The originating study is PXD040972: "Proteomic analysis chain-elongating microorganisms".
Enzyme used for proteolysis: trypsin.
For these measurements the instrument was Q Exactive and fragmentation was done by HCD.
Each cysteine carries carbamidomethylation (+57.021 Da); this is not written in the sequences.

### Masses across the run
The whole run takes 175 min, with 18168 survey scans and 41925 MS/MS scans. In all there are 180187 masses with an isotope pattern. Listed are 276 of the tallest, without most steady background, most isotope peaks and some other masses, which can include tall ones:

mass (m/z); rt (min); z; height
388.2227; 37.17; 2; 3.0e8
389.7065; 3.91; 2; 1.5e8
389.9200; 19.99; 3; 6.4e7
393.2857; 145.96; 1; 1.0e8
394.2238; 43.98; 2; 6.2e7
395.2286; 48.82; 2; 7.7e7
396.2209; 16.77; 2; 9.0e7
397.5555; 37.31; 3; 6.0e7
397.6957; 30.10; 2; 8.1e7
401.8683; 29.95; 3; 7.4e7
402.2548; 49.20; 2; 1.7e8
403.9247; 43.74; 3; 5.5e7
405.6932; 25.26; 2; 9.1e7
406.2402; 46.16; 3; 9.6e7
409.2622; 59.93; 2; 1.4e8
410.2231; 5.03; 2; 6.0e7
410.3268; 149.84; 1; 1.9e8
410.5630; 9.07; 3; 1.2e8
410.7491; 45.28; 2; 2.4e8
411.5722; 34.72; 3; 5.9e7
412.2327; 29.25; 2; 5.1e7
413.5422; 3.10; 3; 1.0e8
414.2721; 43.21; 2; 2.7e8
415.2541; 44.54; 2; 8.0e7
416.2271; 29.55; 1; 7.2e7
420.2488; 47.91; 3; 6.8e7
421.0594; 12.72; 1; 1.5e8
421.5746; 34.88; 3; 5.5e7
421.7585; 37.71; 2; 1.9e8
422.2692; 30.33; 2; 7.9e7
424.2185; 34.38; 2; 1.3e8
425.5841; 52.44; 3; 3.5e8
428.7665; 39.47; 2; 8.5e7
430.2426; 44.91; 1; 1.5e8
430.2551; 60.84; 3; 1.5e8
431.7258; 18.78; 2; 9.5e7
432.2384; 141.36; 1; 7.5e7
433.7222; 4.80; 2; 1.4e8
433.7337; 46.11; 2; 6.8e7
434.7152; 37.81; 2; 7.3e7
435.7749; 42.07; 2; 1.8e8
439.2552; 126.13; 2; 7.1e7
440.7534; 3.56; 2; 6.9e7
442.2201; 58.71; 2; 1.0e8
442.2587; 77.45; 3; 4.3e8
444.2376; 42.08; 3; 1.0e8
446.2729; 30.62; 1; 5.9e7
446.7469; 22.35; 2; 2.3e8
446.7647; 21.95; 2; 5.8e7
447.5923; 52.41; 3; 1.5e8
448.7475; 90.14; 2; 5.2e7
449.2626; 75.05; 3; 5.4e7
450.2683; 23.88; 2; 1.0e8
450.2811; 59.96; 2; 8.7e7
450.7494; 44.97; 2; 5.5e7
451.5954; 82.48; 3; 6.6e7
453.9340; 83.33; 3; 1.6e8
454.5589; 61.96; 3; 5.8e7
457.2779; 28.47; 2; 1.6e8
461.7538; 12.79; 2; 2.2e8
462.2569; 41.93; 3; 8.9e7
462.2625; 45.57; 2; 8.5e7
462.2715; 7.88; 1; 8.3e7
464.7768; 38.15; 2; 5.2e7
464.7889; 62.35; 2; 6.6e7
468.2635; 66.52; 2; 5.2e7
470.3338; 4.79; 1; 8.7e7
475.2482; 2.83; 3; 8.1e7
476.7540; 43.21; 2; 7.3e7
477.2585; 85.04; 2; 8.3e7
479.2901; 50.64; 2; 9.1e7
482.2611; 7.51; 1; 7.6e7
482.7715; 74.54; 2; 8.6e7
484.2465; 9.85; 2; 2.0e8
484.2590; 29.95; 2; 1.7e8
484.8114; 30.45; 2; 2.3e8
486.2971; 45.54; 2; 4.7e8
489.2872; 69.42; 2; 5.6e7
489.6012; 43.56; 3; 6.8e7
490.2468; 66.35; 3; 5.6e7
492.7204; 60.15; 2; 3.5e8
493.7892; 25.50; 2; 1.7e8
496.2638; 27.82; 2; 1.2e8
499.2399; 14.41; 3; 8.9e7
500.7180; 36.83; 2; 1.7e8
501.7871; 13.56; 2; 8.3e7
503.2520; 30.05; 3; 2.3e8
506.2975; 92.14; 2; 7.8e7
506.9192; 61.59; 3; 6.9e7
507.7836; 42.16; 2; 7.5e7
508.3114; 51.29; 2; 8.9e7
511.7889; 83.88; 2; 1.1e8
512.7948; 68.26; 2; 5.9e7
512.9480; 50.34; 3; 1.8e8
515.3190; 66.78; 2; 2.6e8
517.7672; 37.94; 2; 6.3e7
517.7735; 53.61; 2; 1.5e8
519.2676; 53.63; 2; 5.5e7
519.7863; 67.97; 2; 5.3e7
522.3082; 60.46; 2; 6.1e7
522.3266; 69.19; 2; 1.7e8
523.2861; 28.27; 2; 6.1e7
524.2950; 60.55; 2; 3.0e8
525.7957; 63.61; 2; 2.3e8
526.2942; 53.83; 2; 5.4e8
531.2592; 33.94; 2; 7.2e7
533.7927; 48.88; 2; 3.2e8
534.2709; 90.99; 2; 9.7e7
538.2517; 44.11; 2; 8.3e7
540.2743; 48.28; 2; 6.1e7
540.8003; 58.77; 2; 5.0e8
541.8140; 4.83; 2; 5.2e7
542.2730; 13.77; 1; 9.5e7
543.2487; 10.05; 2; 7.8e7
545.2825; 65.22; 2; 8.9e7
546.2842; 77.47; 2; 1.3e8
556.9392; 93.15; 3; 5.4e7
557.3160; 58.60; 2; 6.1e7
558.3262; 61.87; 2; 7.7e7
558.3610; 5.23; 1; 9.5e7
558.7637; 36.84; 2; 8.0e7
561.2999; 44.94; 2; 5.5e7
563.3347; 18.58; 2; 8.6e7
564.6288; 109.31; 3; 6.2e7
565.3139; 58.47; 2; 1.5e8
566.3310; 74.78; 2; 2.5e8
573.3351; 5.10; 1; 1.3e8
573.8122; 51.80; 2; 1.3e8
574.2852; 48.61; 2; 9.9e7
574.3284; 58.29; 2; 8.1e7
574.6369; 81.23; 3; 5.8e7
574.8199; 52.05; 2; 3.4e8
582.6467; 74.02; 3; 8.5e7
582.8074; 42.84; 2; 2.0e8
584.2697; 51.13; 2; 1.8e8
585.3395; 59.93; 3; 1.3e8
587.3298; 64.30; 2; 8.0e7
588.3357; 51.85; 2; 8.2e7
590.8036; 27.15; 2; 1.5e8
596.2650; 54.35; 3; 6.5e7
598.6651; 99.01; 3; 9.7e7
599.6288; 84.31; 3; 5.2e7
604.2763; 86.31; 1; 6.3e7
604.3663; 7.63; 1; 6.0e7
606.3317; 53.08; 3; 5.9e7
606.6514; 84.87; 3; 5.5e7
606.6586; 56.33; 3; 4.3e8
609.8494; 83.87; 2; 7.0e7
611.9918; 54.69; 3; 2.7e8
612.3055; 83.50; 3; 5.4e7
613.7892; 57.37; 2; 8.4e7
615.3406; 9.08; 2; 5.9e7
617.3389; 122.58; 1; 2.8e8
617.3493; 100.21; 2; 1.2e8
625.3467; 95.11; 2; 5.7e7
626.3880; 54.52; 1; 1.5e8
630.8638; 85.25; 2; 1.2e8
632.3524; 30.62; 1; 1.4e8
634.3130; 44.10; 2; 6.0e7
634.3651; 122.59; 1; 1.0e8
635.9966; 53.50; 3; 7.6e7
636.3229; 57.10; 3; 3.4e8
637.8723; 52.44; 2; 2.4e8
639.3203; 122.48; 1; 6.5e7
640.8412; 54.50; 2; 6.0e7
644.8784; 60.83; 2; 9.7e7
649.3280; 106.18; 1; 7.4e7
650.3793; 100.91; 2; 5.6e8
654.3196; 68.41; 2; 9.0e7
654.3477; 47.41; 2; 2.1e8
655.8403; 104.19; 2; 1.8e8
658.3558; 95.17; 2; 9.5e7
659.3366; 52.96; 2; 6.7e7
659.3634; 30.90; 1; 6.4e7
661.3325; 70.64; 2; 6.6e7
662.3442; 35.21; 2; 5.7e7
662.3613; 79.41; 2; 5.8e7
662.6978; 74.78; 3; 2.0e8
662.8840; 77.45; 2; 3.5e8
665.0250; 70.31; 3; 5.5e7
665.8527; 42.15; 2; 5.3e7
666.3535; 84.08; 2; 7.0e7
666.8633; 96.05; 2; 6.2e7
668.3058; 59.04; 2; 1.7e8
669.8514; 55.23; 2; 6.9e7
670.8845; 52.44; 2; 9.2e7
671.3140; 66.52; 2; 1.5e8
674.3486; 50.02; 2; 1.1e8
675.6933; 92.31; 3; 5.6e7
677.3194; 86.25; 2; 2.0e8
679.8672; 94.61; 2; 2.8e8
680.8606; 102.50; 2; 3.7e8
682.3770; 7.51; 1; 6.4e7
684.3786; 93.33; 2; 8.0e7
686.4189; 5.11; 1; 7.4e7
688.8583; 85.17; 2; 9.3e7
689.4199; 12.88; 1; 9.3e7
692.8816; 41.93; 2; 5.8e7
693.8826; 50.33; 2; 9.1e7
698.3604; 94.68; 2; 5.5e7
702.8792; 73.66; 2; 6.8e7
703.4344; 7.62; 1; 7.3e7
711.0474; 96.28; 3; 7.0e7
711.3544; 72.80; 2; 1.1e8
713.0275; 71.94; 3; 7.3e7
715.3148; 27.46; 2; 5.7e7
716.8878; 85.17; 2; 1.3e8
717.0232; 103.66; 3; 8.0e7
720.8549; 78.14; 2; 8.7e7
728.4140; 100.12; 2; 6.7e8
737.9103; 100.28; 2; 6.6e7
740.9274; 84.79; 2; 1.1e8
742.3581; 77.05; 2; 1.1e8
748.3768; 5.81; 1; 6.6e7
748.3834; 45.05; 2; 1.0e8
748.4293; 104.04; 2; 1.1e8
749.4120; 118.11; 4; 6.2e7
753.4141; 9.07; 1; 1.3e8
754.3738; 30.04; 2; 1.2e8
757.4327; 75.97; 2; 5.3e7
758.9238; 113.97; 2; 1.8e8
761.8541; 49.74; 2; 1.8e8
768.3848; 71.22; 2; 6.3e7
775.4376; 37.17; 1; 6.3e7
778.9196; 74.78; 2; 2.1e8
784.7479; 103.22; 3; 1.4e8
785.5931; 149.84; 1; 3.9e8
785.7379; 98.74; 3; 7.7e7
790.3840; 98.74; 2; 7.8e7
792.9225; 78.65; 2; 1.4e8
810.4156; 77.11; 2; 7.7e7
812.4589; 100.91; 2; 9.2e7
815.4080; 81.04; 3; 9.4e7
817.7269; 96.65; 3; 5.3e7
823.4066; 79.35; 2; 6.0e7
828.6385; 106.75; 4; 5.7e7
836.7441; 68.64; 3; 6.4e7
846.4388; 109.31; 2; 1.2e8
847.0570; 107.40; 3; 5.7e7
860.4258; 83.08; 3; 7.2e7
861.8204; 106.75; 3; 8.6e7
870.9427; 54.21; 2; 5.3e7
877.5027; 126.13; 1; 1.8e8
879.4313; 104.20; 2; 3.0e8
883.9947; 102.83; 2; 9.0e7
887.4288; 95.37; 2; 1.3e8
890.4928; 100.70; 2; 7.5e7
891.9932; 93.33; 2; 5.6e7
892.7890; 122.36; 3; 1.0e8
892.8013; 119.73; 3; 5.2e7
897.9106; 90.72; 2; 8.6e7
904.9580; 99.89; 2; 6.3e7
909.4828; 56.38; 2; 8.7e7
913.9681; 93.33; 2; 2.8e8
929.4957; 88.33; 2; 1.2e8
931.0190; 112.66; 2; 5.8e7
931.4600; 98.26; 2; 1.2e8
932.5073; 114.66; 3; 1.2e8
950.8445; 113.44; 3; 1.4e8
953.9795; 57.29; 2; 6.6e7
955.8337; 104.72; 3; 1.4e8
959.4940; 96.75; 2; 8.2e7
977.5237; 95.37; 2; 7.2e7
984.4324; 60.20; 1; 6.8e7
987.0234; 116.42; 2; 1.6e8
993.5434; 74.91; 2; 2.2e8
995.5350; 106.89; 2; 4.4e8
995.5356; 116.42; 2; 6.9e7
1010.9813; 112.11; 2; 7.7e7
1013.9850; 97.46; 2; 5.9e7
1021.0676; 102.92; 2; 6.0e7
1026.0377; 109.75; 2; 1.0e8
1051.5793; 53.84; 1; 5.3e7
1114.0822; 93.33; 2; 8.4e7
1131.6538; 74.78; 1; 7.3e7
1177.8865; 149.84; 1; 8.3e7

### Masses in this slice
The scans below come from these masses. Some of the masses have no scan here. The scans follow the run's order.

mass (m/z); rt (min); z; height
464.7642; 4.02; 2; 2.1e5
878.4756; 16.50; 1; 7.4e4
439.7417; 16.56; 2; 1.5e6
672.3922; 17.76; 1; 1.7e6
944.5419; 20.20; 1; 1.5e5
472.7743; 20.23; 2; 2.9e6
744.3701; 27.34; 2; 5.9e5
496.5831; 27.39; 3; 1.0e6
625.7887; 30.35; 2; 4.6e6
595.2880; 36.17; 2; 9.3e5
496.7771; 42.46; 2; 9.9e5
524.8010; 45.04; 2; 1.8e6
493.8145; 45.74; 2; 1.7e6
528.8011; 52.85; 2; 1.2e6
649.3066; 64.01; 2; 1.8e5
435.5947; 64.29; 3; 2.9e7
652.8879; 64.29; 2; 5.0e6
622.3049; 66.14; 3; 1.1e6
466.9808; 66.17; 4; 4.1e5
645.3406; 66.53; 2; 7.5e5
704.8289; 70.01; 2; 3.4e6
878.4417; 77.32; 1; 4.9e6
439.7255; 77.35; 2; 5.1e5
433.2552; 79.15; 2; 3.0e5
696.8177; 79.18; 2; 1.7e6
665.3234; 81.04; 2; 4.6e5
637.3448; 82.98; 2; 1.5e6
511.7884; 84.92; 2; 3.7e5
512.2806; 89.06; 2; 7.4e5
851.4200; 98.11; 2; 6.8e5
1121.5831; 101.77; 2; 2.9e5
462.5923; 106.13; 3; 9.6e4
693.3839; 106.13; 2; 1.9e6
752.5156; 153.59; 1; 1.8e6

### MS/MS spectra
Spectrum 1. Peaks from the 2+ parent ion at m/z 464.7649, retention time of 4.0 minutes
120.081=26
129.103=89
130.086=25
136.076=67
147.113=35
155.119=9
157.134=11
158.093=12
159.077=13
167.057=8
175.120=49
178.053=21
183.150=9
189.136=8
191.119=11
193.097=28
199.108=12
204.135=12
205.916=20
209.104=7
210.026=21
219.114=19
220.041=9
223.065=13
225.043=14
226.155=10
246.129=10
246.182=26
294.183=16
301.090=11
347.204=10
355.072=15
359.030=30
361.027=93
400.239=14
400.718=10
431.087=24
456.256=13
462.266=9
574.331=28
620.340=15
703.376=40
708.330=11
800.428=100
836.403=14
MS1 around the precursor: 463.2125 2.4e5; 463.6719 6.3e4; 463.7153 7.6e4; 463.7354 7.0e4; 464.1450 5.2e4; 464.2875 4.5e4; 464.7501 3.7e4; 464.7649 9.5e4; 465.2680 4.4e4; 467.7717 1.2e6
Matched peaks: 175.120 y1, 347.204 y3, 574.331 y5, 703.376 y6, 800.428 y7, 400.718 y7 2+, 226.155 b2, 158.093 y1-NH3, 456.256 precursor-NH3 2+
Match: KPENITAR (near certain, 98%)

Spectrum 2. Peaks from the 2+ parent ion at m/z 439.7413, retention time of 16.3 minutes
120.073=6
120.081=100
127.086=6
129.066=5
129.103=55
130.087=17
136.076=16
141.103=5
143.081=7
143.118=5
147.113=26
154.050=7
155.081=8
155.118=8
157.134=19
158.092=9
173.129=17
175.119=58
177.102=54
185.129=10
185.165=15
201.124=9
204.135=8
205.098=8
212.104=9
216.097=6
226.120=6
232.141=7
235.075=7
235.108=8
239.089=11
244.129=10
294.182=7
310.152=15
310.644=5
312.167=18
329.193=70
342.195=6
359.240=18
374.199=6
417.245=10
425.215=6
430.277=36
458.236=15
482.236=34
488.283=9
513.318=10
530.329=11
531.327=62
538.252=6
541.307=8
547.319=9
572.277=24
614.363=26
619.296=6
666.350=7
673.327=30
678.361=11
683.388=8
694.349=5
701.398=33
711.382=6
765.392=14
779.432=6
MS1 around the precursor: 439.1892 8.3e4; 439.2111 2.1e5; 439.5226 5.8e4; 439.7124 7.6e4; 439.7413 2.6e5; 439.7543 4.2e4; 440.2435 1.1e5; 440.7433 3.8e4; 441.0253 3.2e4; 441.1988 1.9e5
Matched peaks: 175.119 y1, 359.240 y3, 430.277 y4, 531.327 y5, 678.361 y6, 765.392 y7, 201.124 b2, 158.092 y1-NH3, 513.318 y5-H2O, 614.363 y6-CH4SO, 701.398 y7-CH4SO, 374.199 y7-H2O 2+, 173.129 a2, 226.120 internal TAA-H2O, 244.129 internal TAA
Match: LSM(ox)TAAIR (very likely, 95%)

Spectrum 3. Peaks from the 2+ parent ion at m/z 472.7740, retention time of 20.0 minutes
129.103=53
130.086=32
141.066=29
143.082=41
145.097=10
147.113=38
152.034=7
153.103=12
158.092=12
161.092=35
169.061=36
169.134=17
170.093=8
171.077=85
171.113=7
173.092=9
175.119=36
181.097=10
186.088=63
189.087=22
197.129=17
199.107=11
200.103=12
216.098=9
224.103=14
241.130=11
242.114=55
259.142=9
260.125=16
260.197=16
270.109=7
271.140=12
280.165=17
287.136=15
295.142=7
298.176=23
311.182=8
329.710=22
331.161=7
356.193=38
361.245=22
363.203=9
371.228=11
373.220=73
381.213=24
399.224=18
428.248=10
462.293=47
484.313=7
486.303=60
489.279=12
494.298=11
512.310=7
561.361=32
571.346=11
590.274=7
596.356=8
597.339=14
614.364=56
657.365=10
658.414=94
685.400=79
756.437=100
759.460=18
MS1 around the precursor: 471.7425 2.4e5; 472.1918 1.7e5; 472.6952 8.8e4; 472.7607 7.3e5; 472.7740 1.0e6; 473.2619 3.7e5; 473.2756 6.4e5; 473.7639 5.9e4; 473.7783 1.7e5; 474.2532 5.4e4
Matched peaks: 147.113 y1, 260.197 y2, 361.245 y3, 462.293 y4, 561.361 y5, 658.414 y6, 329.710 y6 2+, 759.460 y7, 186.088 b2, 287.136 b3, 129.103 y1-H2O, 130.086 y1-NH3, 371.228 y7-H2O 2+, 428.248 y8-H2O 2+, 169.061 b2-NH3, 270.109 b3-NH3, 158.092 a2, 259.142 a3, 280.165 internal TPV-H2O, 298.176 internal TPV, 399.224 internal TPVT, 512.310 internal PVTTL
Match: ANTPVTTLK (near certain, 99%)

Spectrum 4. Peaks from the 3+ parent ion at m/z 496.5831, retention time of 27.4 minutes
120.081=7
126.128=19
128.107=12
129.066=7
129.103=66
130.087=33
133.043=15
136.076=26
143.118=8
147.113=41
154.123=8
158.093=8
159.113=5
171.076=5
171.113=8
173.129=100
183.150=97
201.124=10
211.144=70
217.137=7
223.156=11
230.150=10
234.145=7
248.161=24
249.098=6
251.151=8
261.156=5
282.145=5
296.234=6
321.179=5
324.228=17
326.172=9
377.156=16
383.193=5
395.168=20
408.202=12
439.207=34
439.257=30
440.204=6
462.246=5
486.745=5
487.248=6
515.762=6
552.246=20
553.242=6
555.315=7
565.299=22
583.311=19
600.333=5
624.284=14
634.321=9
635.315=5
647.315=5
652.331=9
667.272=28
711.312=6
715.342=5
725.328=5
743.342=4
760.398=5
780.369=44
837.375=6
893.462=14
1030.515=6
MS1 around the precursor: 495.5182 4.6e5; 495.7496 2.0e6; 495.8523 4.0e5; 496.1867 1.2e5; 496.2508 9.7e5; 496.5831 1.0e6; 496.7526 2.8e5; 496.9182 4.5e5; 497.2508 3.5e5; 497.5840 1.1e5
Matched peaks: 147.113 y1, 234.145 y2, 321.179 y3, 624.284 y6, 780.369 y8, 893.462 y9, 1030.515 y10, 515.762 y10 2+, 201.124 b2, 383.193 b7 2+, 129.103 y1-H2O, 130.087 y1-NH3, 635.315 y12-H2O 2+, 173.129 a2, 377.156 internal EQH-H2O, 395.168 internal EQH
Match: SIEQHIGVSESSSK (near certain, 99%)

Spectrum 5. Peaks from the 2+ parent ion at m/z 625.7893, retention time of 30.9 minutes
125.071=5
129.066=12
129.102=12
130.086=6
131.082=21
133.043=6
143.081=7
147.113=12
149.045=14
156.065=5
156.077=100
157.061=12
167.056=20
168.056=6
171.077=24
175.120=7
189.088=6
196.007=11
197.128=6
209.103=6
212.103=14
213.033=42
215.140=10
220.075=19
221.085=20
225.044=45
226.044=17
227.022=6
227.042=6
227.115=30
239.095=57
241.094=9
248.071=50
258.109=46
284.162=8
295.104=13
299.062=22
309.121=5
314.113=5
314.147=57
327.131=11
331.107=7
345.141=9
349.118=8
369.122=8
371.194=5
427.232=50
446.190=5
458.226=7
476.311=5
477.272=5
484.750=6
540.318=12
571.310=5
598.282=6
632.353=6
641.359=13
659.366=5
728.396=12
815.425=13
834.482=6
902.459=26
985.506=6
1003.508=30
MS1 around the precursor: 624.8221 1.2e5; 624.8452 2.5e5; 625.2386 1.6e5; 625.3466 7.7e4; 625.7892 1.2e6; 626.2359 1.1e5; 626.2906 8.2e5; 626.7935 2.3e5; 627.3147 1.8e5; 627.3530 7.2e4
Matched peaks: 156.077 y1, 227.115 y2, 314.147 y3, 427.232 y4, 540.318 y5, 641.359 y6, 728.396 y7, 815.425 y8, 902.459 y9, 1003.508 y10, 248.071 b2, 349.118 b3, 209.103 y2-H2O, 985.506 y10-H2O, 331.107 b3-H2O, 220.075 a2, 171.077 internal TS-H2O, 189.088 internal TS, 197.128 internal TI-H2O, 215.140 internal TI, 133.043 imm C(cam)
Match: SCTSSSTILSAH (near certain, 99%)

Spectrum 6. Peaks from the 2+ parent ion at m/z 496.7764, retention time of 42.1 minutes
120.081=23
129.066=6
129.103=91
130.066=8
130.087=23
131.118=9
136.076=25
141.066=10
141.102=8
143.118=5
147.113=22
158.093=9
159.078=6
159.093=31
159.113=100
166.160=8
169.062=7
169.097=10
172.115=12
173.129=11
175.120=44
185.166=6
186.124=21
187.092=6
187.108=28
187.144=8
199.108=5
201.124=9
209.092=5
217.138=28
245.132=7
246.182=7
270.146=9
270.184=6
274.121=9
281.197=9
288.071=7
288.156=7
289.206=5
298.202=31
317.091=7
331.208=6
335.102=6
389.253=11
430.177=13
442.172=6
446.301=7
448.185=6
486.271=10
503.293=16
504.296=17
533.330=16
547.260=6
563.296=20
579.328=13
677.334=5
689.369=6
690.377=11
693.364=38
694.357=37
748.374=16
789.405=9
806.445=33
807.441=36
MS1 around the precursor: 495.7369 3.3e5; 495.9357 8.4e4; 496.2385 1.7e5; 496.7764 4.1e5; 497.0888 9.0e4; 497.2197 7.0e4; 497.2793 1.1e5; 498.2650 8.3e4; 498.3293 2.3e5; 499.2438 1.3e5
Matched peaks: 147.113 y1, 246.182 y2, 446.301 y4, 533.330 y5, 693.364 y6, 806.445 y7, 187.108 b2, 547.260 b5, 129.103 y1-H2O, 130.087 y1-NH3, 169.097 b2-H2O, 159.113 a2, 270.146 internal SSL-H2O, 288.156 internal SSL, 317.091 internal CSS-H2O, 335.102 internal CSS, 448.185 internal ICSS
Match: SVICSSLVK (near certain, 99%)

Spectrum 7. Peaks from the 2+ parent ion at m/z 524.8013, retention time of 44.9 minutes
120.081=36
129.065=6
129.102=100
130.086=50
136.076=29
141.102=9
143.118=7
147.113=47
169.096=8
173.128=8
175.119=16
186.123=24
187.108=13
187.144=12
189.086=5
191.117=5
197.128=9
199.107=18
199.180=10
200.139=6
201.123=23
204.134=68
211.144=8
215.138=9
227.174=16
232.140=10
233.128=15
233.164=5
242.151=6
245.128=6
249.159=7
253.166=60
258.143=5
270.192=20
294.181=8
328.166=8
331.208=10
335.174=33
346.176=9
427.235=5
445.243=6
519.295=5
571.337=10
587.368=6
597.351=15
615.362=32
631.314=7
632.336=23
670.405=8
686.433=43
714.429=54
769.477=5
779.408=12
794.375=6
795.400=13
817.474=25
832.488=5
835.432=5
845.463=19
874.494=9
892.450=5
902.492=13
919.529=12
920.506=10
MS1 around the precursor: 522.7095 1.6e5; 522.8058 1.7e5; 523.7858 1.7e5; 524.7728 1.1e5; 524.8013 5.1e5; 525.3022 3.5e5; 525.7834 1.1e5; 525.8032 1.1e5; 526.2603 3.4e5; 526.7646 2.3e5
Matched peaks: 147.113 y1, 204.134 y2, 335.174 y3, 779.408 y7, 270.192 b2, 615.362 b5, 714.429 b6, 845.463 b7, 902.492 b8, 129.102 y1-H2O, 130.086 y1-NH3, 186.123 y2-H2O, 187.108 y2-NH3, 253.166 b2-NH3, 597.351 b5-H2O, 587.368 a5, 686.433 a6, 817.474 a7, 874.494 a8, 173.128 internal TV-CO, 201.123 internal TV, 245.128 internal PF, 328.166 internal PFT-H2O, 346.176 internal PFT, 445.243 internal PFTV, 120.081 imm F
Match: IRPFTVMGK (near certain, 99%)

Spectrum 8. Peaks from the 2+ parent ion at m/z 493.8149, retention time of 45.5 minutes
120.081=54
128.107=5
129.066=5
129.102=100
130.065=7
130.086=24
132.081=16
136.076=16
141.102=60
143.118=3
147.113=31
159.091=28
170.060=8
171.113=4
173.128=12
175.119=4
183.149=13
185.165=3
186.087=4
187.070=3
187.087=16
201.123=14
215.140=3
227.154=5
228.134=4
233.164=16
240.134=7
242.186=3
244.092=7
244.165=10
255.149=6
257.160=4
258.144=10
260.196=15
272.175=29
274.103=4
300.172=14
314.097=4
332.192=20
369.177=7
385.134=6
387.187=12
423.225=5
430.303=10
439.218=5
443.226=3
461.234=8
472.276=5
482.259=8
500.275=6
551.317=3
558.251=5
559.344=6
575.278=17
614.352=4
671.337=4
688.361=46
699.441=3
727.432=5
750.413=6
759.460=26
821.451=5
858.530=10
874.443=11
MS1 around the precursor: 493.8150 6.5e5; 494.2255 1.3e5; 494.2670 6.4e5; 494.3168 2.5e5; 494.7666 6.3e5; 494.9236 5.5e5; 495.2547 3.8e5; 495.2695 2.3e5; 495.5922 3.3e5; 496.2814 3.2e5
Matched peaks: 147.113 y1, 260.196 y2, 430.303 y4, 559.344 y5, 759.460 y7, 858.530 y8, 614.352 b6, 727.432 b7, 129.102 y1-H2O, 130.086 y1-NH3, 242.186 y2-H2O, 699.441 a7
Match: KVSIEGIIK (near certain, 99%)

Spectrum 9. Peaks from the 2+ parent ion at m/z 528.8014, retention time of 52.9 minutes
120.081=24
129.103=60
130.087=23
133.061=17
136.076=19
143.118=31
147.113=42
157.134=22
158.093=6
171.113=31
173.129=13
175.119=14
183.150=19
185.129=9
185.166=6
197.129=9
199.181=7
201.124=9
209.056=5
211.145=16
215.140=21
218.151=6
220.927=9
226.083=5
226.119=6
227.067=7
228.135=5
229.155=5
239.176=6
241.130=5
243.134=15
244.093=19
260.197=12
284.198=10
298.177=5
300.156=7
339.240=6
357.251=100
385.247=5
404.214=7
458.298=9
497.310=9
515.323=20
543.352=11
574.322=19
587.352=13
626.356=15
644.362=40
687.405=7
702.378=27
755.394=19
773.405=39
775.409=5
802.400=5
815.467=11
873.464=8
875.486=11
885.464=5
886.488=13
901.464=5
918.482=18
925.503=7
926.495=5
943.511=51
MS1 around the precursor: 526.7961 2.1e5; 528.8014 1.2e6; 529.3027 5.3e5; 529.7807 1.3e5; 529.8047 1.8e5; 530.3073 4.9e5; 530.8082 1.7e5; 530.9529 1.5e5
Matched peaks: 147.113 y1, 260.197 y2, 357.251 y3, 458.298 y4, 515.323 y5, 644.362 y6, 773.405 y7, 886.488 y8, 943.511 y9, 171.113 b2, 284.198 b3, 129.103 y1-H2O, 130.087 y1-NH3, 339.240 y3-H2O, 497.310 y5-H2O, 626.356 y6-H2O, 755.394 y7-H2O, 925.503 y9-H2O, 143.118 a2, 183.150 internal PL-CO, 211.145 internal PL, 215.140 internal LE-CO, 243.134 internal LE, 300.156 internal GLE
Match: LGLEEGTPLK (near certain, 99%)

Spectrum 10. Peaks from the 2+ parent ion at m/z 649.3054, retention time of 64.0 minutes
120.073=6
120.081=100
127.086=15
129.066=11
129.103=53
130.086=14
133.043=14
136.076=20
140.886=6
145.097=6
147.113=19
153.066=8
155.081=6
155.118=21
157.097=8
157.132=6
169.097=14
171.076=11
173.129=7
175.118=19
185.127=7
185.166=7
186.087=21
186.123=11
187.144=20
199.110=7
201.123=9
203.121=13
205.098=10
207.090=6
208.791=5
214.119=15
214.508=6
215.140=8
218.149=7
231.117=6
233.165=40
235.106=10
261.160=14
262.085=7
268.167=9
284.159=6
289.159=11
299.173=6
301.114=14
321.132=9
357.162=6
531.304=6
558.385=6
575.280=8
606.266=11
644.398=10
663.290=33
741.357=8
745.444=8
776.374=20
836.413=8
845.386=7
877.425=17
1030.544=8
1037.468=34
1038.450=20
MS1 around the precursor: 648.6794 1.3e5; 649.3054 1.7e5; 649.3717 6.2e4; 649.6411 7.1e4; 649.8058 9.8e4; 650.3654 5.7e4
Matched peaks: 175.118 y1, 289.159 y2, 606.266 y5, 663.290 y6, 776.374 y7, 877.425 y8, 1037.468 y9, 261.160 b2, 233.165 a2, 120.081 imm F, 133.043 imm C(cam)
Match: FICTLGGMENR (near certain, 99%)

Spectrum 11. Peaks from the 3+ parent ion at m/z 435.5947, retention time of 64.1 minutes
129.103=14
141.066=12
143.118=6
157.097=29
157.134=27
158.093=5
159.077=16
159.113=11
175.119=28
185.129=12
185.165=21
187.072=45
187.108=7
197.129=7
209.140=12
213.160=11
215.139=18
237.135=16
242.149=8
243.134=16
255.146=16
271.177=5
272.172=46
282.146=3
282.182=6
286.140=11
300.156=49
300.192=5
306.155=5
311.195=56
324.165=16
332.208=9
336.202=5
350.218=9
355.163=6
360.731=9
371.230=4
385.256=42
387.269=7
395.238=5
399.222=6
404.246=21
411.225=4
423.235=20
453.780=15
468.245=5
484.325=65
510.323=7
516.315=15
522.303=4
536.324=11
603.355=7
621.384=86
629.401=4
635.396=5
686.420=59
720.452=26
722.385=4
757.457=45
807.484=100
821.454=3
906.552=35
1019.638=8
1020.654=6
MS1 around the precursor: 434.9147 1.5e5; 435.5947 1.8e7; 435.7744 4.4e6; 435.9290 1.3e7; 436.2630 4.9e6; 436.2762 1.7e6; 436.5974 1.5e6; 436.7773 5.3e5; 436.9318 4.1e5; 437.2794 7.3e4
Matched peaks: 175.119 y1, 272.172 y2, 385.256 y3, 484.325 y4, 621.384 y5, 311.195 y5 2+, 720.452 y6, 360.731 y6 2+, 807.484 y7, 404.246 y7 2+, 906.552 y8, 453.780 y8 2+, 1019.638 y9, 510.323 y9 2+, 603.355 y11 2+, 157.097 b2, 286.140 b3, 399.222 b4, 821.454 b8, 158.093 y1-NH3, 255.146 y2-NH3, 395.238 y7-H2O 2+, 129.103 a2, 371.230 a4, 159.077 internal GE-CO, 159.113 internal VS-CO, 185.165 internal LV-CO, 187.072 internal GE, 187.108 internal VS, 209.140 internal VH-CO, 213.160 internal LV, 215.139 internal EL-CO, 237.135 internal VH, 243.134 internal EL, 282.146 internal GEL-H2O, 282.182 internal LVS-H2O, 300.156 internal GEL, 300.192 internal LVS, 306.155 internal SVH-H2O, 324.165 internal SVH, 336.202 internal VHV, 350.218 internal HVI, 423.235 internal VSVH
Match: VGELVSVHVIPR (near certain, 98%)

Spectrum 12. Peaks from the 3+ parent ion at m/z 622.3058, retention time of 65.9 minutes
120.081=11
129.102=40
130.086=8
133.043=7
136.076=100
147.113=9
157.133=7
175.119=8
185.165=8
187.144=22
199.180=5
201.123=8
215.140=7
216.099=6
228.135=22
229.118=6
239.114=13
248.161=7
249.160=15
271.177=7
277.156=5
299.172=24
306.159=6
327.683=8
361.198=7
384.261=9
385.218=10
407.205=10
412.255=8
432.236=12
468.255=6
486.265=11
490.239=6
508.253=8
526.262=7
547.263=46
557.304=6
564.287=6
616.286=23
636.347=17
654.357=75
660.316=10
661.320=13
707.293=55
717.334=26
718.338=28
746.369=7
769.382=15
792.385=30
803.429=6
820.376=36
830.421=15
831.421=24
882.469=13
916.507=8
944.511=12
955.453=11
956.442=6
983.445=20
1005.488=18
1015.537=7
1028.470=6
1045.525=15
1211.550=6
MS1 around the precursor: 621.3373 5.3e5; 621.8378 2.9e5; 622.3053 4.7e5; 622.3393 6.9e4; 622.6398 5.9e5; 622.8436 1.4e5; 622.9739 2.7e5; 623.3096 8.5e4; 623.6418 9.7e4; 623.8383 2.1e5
Matched peaks: 147.113 y1, 248.161 y2, 385.218 y3, 486.265 y4, 557.304 y5, 654.357 y6, 327.683 y6 2+, 769.382 y7, 882.469 y8, 1045.525 y9, 717.334 y12 2+, 361.198 b3, 432.236 b4, 547.263 b5, 707.293 b6, 820.376 b7, 983.445 b8, 1211.550 b10, 129.102 y1-H2O, 130.086 y1-NH3, 468.255 y4-H2O, 636.347 y6-H2O, 792.385 a7, 201.123 internal LD-CO, 229.118 internal LD, 239.114 internal TH, 249.160 internal IY-CO, 277.156 internal IY, 407.205 internal PATH, 508.253 internal PATHT, 120.081 imm F, 133.043 imm C(cam), 136.076 imm Y
Match: RGFADCIYLDPATHTK (near certain, 99%)

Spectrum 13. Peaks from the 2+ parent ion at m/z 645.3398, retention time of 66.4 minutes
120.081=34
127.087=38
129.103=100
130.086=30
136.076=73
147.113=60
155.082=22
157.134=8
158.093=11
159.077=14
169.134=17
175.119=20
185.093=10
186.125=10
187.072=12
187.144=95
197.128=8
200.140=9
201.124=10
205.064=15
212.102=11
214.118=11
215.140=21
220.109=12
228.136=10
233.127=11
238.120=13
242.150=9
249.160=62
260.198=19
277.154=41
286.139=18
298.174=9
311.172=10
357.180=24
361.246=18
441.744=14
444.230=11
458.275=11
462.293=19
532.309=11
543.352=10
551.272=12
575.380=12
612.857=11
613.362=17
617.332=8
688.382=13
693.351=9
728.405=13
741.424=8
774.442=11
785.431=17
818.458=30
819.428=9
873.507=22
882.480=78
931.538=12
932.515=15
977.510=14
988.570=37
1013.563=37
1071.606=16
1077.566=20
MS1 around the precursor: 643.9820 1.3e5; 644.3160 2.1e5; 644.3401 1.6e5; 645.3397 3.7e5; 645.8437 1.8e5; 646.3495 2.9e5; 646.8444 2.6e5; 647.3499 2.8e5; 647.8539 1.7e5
Matched peaks: 147.113 y1, 260.198 y2, 361.246 y3, 462.293 y4, 575.380 y5, 818.458 y7, 988.570 y9, 155.082 b2, 129.103 y1-H2O, 130.086 y1-NH3, 1071.606 y10-CH4SO, 238.120 b3-CH4SO, 127.087 a2, 357.180 internal LNE
Match: GPM(ox)GLNELTTIK (near certain, 99%)

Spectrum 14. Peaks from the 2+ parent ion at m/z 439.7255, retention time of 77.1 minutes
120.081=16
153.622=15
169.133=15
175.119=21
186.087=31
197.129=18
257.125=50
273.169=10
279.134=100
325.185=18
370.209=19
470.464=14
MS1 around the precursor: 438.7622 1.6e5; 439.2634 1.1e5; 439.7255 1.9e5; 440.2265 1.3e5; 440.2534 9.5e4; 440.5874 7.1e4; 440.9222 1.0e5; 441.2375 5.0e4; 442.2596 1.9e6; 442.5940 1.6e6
Matched peaks: 279.134 y2, 186.087 b2, 257.125 b3, 370.209 b4
Match: ANAIVMPY (near certain, 98%)

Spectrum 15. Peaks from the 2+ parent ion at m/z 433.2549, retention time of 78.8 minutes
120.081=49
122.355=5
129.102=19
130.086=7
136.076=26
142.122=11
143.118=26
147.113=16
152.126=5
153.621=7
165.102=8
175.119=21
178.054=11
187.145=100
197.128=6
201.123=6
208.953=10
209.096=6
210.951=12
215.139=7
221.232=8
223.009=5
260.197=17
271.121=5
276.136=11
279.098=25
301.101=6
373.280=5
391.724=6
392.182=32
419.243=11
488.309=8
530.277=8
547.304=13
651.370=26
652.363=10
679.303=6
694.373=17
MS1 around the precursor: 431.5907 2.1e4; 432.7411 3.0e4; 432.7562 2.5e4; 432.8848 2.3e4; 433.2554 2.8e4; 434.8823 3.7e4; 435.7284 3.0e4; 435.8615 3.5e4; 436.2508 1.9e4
Matched peaks: 147.113 y1, 260.197 y2, 373.280 y3, 488.309 y4, 651.370 y5, 215.139 b2, 129.102 y1-H2O, 130.086 y1-NH3, 197.128 b2-H2O, 187.145 a2, 392.182 internal IYD, 136.076 imm Y
Match: TIYDLLK (near certain, 98%)

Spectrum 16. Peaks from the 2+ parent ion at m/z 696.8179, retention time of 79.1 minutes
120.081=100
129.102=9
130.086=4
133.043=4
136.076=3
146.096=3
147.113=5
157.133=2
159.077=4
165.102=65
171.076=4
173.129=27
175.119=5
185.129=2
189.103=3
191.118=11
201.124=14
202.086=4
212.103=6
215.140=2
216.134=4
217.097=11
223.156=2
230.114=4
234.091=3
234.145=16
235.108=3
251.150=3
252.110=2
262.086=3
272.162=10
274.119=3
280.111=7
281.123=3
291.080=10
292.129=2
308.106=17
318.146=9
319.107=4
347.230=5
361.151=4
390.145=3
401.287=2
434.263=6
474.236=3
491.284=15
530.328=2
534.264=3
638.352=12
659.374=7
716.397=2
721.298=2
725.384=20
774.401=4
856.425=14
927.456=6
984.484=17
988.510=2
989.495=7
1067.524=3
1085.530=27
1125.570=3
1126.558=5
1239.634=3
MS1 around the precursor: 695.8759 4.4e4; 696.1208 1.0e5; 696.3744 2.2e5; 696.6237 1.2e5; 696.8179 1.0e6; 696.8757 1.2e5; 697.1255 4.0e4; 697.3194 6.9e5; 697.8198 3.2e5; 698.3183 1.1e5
Matched peaks: 147.113 y1, 234.145 y2, 347.230 y3, 434.263 y4, 491.284 y5, 638.352 y6, 725.384 y7, 856.425 y8, 927.456 y9, 984.484 y10, 1085.530 y11, 308.106 b2, 129.102 y1-H2O, 130.086 y1-NH3, 216.134 y2-H2O, 1067.524 y11-H2O, 534.264 y11-H2O 2+, 280.111 a2, 159.077 internal TG, 173.129 internal SI-CO, 201.124 internal SI, 212.103 internal TGA-H2O, 217.097 internal SF-H2O, 230.114 internal TGA, 234.091 internal CT-CO, 235.108 internal SF, 262.086 internal CT, 274.119 internal SFG-H2O, 292.129 internal SFG, 319.107 internal CTG, 390.145 internal CTGA, 120.081 imm F, 133.043 imm C(cam)
Match: FCTGAMSFGSISK (near certain, 99%)

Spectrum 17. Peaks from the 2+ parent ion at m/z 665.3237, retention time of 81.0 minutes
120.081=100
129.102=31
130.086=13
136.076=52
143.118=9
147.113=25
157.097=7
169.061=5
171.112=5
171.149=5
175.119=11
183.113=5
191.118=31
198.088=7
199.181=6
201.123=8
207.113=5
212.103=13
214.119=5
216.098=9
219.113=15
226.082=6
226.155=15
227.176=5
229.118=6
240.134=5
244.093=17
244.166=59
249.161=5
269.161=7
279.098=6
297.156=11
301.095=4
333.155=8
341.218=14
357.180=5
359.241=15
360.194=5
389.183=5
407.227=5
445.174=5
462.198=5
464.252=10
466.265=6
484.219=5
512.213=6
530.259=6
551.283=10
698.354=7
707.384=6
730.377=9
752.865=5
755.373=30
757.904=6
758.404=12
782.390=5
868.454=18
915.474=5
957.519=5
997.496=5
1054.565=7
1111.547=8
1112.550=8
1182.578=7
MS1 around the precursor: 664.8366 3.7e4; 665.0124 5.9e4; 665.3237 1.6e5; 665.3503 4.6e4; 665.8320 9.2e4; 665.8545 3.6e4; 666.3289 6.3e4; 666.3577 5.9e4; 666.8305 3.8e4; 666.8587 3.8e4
Matched peaks: 147.113 y1, 244.166 y2, 407.227 y3, 464.252 y4, 551.283 y5, 698.354 y6, 755.373 y7, 868.454 y8, 997.496 y9, 1111.547 y10, 1182.578 y11, 219.113 b2, 333.155 b3, 462.198 b4, 129.102 y1-H2O, 130.086 y1-NH3, 226.155 y2-H2O, 445.174 b4-NH3, 191.118 a2, 143.118 internal LG-CO, 171.112 internal LG, 216.098 internal NE-CO, 226.082 internal NE-H2O, 244.093 internal NE, 357.180 internal NEL, 120.081 imm F, 136.076 imm Y, 1112.550 y10 iso1
Match: FANELGFSGYPK (very likely, 90%)

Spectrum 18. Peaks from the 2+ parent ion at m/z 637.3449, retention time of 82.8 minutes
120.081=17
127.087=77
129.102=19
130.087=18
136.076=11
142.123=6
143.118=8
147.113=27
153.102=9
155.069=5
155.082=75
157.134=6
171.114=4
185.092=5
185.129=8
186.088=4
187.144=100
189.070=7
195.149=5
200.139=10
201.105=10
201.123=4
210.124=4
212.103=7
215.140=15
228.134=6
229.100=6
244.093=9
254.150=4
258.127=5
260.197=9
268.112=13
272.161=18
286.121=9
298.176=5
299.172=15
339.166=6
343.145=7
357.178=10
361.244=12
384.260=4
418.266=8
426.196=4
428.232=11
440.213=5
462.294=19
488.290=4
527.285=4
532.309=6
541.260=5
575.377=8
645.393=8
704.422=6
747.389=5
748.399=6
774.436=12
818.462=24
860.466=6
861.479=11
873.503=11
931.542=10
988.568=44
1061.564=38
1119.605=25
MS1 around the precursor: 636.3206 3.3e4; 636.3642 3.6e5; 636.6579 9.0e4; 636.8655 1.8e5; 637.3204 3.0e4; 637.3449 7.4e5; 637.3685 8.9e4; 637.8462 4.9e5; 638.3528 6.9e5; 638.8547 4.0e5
Against scan 13, the neutral mass is about 15.99 Da lighter. Recurring here: scan 13's b2, y1, y2, y3, y4, y5, y7 and y9.
Matched peaks: 147.113 y1, 260.197 y2, 361.244 y3, 462.294 y4, 575.377 y5, 704.422 y6, 818.462 y7, 931.542 y8, 988.568 y9, 1119.605 y10, 155.082 b2, 286.121 b3, 343.145 b4, 129.102 y1-H2O, 130.087 y1-NH3, 268.112 b3-H2O, 127.087 a2, 258.127 a3, 143.118 internal GL-CO, 171.114 internal GL, 187.144 internal LT-CO, 189.070 internal MG, 200.139 internal LN-CO, 201.105 internal PM-CO, 215.140 internal LT, 228.134 internal LN, 229.100 internal PM, 244.093 internal NE, 339.166 internal LNE-H2O, 357.178 internal LNE
Match: GPMGLNELTTIK (near certain, 99%)

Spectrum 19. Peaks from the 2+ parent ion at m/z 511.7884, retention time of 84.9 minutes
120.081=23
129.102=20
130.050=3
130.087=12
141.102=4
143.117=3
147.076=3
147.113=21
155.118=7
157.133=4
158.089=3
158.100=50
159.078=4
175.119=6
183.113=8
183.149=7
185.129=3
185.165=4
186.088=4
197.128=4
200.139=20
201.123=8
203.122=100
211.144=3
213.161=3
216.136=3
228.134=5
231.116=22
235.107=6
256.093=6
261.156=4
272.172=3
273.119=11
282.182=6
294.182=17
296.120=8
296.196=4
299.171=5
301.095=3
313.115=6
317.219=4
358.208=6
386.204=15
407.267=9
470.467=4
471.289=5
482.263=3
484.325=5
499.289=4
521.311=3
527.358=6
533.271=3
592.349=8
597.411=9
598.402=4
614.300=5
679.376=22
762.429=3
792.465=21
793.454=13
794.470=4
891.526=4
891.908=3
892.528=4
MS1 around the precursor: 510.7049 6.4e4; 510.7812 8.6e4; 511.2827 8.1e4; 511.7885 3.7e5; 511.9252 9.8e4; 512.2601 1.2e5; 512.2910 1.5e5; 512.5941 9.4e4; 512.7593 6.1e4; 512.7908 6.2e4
Matched peaks: 147.113 y1, 294.182 y2, 407.267 y3, 521.311 y4, 261.156 y4 2+, 592.349 y5, 679.376 y6, 792.465 y7, 891.526 y8, 231.116 b2, 129.102 y1-H2O, 130.087 y1-NH3, 203.122 a2, 159.078 internal SA, 183.113 internal IS-H2O, 185.165 internal VI-CO, 186.088 internal AN, 200.139 internal NL-CO, 201.123 internal IS, 213.161 internal VI, 228.134 internal NL, 273.119 internal SAN, 299.171 internal ANL, 386.204 internal ISAN, 120.081 imm F
Match: MVISANLFK (near certain, 99%)

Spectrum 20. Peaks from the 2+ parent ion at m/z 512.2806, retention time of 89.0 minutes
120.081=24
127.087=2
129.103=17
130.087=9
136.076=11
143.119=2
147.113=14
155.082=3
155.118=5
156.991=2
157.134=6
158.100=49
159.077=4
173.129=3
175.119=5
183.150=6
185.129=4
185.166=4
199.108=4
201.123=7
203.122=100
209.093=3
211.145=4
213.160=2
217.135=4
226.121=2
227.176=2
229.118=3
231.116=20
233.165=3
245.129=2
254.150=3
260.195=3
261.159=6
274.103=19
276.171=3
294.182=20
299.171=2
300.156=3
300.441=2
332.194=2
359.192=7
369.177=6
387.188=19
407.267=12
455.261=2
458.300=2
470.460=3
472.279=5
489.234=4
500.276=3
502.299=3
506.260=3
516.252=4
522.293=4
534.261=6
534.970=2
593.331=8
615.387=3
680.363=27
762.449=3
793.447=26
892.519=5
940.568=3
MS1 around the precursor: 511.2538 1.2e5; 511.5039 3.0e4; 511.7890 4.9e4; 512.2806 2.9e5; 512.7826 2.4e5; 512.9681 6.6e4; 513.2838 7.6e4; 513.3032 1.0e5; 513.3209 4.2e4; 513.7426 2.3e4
Against scan 19, the neutral mass is about 0.98 Da heavier. The peaks in common include that scan's b2, y1, y2 and y3. Shifted by that mass: that scan's y4 to 522.293, y5 to 593.331, y6 to 680.363, y7 to 793.447, y8 to 892.519.
Matched peaks: 147.113 y1, 294.182 y2, 407.267 y3, 522.293 y4, 593.331 y5, 680.363 y6, 793.447 y7, 892.519 y8, 231.116 b2, 129.103 y1-H2O, 130.087 y1-NH3, 276.171 y2-H2O, 203.122 a2, 159.077 internal SA, 173.129 internal IS-CO, 185.166 internal VI-CO, 201.123 internal IS, 213.160 internal VI, 229.118 internal N(deam)L, 233.165 internal LF-CO, 261.159 internal LF, 274.103 internal SAN(deam), 300.156 internal AN(deam)L, 387.188 internal ISAN(deam), 120.081 imm F
Match: MVISAN(deam)LFK (near certain, 99%)

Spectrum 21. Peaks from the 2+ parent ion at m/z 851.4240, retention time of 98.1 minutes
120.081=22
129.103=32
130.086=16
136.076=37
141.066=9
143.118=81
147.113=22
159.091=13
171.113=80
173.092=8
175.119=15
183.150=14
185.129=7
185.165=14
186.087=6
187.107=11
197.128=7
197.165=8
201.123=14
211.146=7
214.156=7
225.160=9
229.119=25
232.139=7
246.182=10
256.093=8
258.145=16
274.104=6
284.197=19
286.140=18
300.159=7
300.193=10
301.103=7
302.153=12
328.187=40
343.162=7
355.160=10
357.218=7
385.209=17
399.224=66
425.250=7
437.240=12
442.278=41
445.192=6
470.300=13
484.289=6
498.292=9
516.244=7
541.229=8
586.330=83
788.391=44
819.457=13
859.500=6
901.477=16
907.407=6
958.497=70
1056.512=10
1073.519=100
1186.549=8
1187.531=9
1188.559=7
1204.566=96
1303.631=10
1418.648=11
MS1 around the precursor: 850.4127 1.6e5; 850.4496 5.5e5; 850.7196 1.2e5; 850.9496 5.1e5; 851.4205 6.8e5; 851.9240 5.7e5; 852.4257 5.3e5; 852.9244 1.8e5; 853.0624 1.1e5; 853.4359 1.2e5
Matched peaks: 175.119 y1, 232.139 y2, 442.278 y4, 586.330 y6, 788.391 y8, 901.477 y9, 958.497 y10, 1073.519 y11, 1204.566 y12, 1303.631 y13, 1418.648 y14, 171.113 b2, 284.197 b3, 399.224 b4, 498.292 b5, 425.250 y4-NH3, 1186.549 y12-H2O, 1187.531 y12-NH3, 143.118 a2, 470.300 a5, 183.150 internal PL-CO, 201.123 internal IS, 211.146 internal PL, 229.119 internal LD, 258.145 internal GIS, 286.140 internal N(deam)GI, 328.187 internal VLD
Match: AVLDVMN(deam)GISDGSPLGR (near certain, 99%)

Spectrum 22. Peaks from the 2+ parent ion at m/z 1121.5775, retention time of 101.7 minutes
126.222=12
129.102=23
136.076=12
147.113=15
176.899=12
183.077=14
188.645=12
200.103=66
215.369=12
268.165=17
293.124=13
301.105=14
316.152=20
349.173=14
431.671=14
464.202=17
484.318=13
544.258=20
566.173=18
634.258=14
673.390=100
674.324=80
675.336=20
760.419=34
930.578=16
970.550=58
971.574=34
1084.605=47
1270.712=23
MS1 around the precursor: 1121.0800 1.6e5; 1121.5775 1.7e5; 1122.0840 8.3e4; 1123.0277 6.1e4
Matched peaks: 147.113 y1, 673.390 y6, 760.419 y7, 970.550 y9, 1084.605 y10, 1270.712 y12, 200.103 b2, 129.102 y1-H2O, 183.077 b2-NH3, 316.152 internal ISD
Match: AQISDLDIDSVNPISPQTSLK picked at isotope +1 (very likely, 90%)

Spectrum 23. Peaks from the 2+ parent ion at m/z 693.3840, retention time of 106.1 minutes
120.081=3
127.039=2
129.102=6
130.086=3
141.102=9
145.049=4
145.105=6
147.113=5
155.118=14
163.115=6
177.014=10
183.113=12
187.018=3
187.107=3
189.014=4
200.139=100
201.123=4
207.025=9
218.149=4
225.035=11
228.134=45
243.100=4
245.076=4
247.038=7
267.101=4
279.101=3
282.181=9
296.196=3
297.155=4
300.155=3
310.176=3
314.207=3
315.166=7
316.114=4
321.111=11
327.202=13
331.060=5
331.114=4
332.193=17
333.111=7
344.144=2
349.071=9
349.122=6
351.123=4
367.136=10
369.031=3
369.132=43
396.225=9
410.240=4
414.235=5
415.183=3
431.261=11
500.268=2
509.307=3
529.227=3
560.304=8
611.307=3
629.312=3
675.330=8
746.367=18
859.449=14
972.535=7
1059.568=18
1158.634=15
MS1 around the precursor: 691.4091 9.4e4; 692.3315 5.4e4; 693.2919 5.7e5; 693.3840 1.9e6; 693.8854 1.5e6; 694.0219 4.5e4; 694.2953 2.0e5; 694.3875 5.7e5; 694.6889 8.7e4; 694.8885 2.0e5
Matched peaks: 147.113 y1, 218.149 y2, 332.193 y3, 431.261 y4, 560.304 y5, 675.330 y6, 746.367 y7, 859.449 y8, 972.535 y9, 1059.568 y10, 1158.634 y11, 228.134 b2, 327.202 b3, 414.235 b4, 129.102 y1-H2O, 130.086 y1-NH3, 201.123 y2-NH3, 315.166 y3-NH3, 310.176 b3-NH3, 396.225 b4-H2O, 509.307 b5-H2O, 200.139 a2, 187.107 internal VS, 245.076 internal DE, 296.196 internal SLL-H2O, 300.155 internal LAD, 314.207 internal SLL, 316.114 internal ADE, 344.144 internal DEV, 415.183 internal ADEV
Match: NIVSLLADEVNAK (near certain, 99%)

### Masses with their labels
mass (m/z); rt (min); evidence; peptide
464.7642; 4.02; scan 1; KPENITAR
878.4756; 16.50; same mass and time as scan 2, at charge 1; LSM(ox)TAAIR
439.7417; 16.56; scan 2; LSM(ox)TAAIR
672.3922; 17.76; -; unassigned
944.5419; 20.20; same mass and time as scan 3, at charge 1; ANTPVTTLK
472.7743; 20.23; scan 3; ANTPVTTLK
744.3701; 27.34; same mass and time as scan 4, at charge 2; SIEQHIGVSESSSK
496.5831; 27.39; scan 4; SIEQHIGVSESSSK
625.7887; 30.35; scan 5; SCTSSSTILSAH
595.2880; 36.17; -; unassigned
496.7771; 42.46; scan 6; SVICSSLVK
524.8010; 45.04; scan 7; IRPFTVMGK
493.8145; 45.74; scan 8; KVSIEGIIK
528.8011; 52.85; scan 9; LGLEEGTPLK
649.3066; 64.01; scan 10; FICTLGGMENR
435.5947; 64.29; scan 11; VGELVSVHVIPR
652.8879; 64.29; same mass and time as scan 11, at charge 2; VGELVSVHVIPR
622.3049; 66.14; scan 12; RGFADCIYLDPATHTK
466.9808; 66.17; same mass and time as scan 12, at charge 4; RGFADCIYLDPATHTK
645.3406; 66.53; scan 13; GPM(ox)GLNELTTIK
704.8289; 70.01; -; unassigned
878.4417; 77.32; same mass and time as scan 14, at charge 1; ANAIVMPY
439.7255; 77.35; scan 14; ANAIVMPY
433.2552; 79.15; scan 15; TIYDLLK
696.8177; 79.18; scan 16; FCTGAMSFGSISK
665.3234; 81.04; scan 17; FANELGFSGYPK
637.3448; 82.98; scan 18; GPMGLNELTTIK
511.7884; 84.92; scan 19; MVISANLFK
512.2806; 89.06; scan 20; MVISAN(deam)LFK
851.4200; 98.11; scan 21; AVLDVMN(deam)GISDGSPLGR
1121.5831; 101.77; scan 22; AQISDLDIDSVNPISPQTSLK picked at isotope +1
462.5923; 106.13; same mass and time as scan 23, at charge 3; NIVSLLADEVNAK
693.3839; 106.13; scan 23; NIVSLLADEVNAK
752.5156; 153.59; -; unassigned